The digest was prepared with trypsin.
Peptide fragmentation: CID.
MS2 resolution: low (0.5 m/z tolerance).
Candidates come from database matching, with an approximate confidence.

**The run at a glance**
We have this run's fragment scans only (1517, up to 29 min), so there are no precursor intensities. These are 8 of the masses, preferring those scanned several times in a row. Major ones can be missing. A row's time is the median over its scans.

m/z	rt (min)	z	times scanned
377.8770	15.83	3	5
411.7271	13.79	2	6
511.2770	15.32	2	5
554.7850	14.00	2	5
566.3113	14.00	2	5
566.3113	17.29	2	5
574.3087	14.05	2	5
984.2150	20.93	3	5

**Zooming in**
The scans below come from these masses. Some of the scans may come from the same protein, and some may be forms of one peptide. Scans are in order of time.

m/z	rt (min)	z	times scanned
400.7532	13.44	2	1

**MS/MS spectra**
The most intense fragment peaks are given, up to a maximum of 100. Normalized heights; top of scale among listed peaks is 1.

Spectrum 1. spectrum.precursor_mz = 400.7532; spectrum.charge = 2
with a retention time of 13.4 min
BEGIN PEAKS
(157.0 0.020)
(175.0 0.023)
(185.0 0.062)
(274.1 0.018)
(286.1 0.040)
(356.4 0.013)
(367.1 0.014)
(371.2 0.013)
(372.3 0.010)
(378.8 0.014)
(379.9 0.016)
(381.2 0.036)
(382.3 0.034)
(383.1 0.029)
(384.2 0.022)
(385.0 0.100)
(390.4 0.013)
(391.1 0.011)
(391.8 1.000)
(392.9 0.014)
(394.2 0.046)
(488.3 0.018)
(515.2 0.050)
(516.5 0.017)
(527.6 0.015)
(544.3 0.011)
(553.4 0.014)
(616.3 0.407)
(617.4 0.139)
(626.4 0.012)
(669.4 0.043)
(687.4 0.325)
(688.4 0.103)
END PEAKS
Peak annotations:
175.0: y1 +R
515.2: y5
616.3: y6 +T
687.4: y7 +A
185.0: b2 +IA
286.1: b3 +T
669.4: y7-H2O
391.8: parent-H2O^2
617.4: y6 isotope
688.4: y7 isotope
Possible peptides: {"IATGGLLR": "40%", "LATLAGVR": "25%"}

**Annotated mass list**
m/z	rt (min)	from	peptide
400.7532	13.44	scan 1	IATGGLLR (only a guess)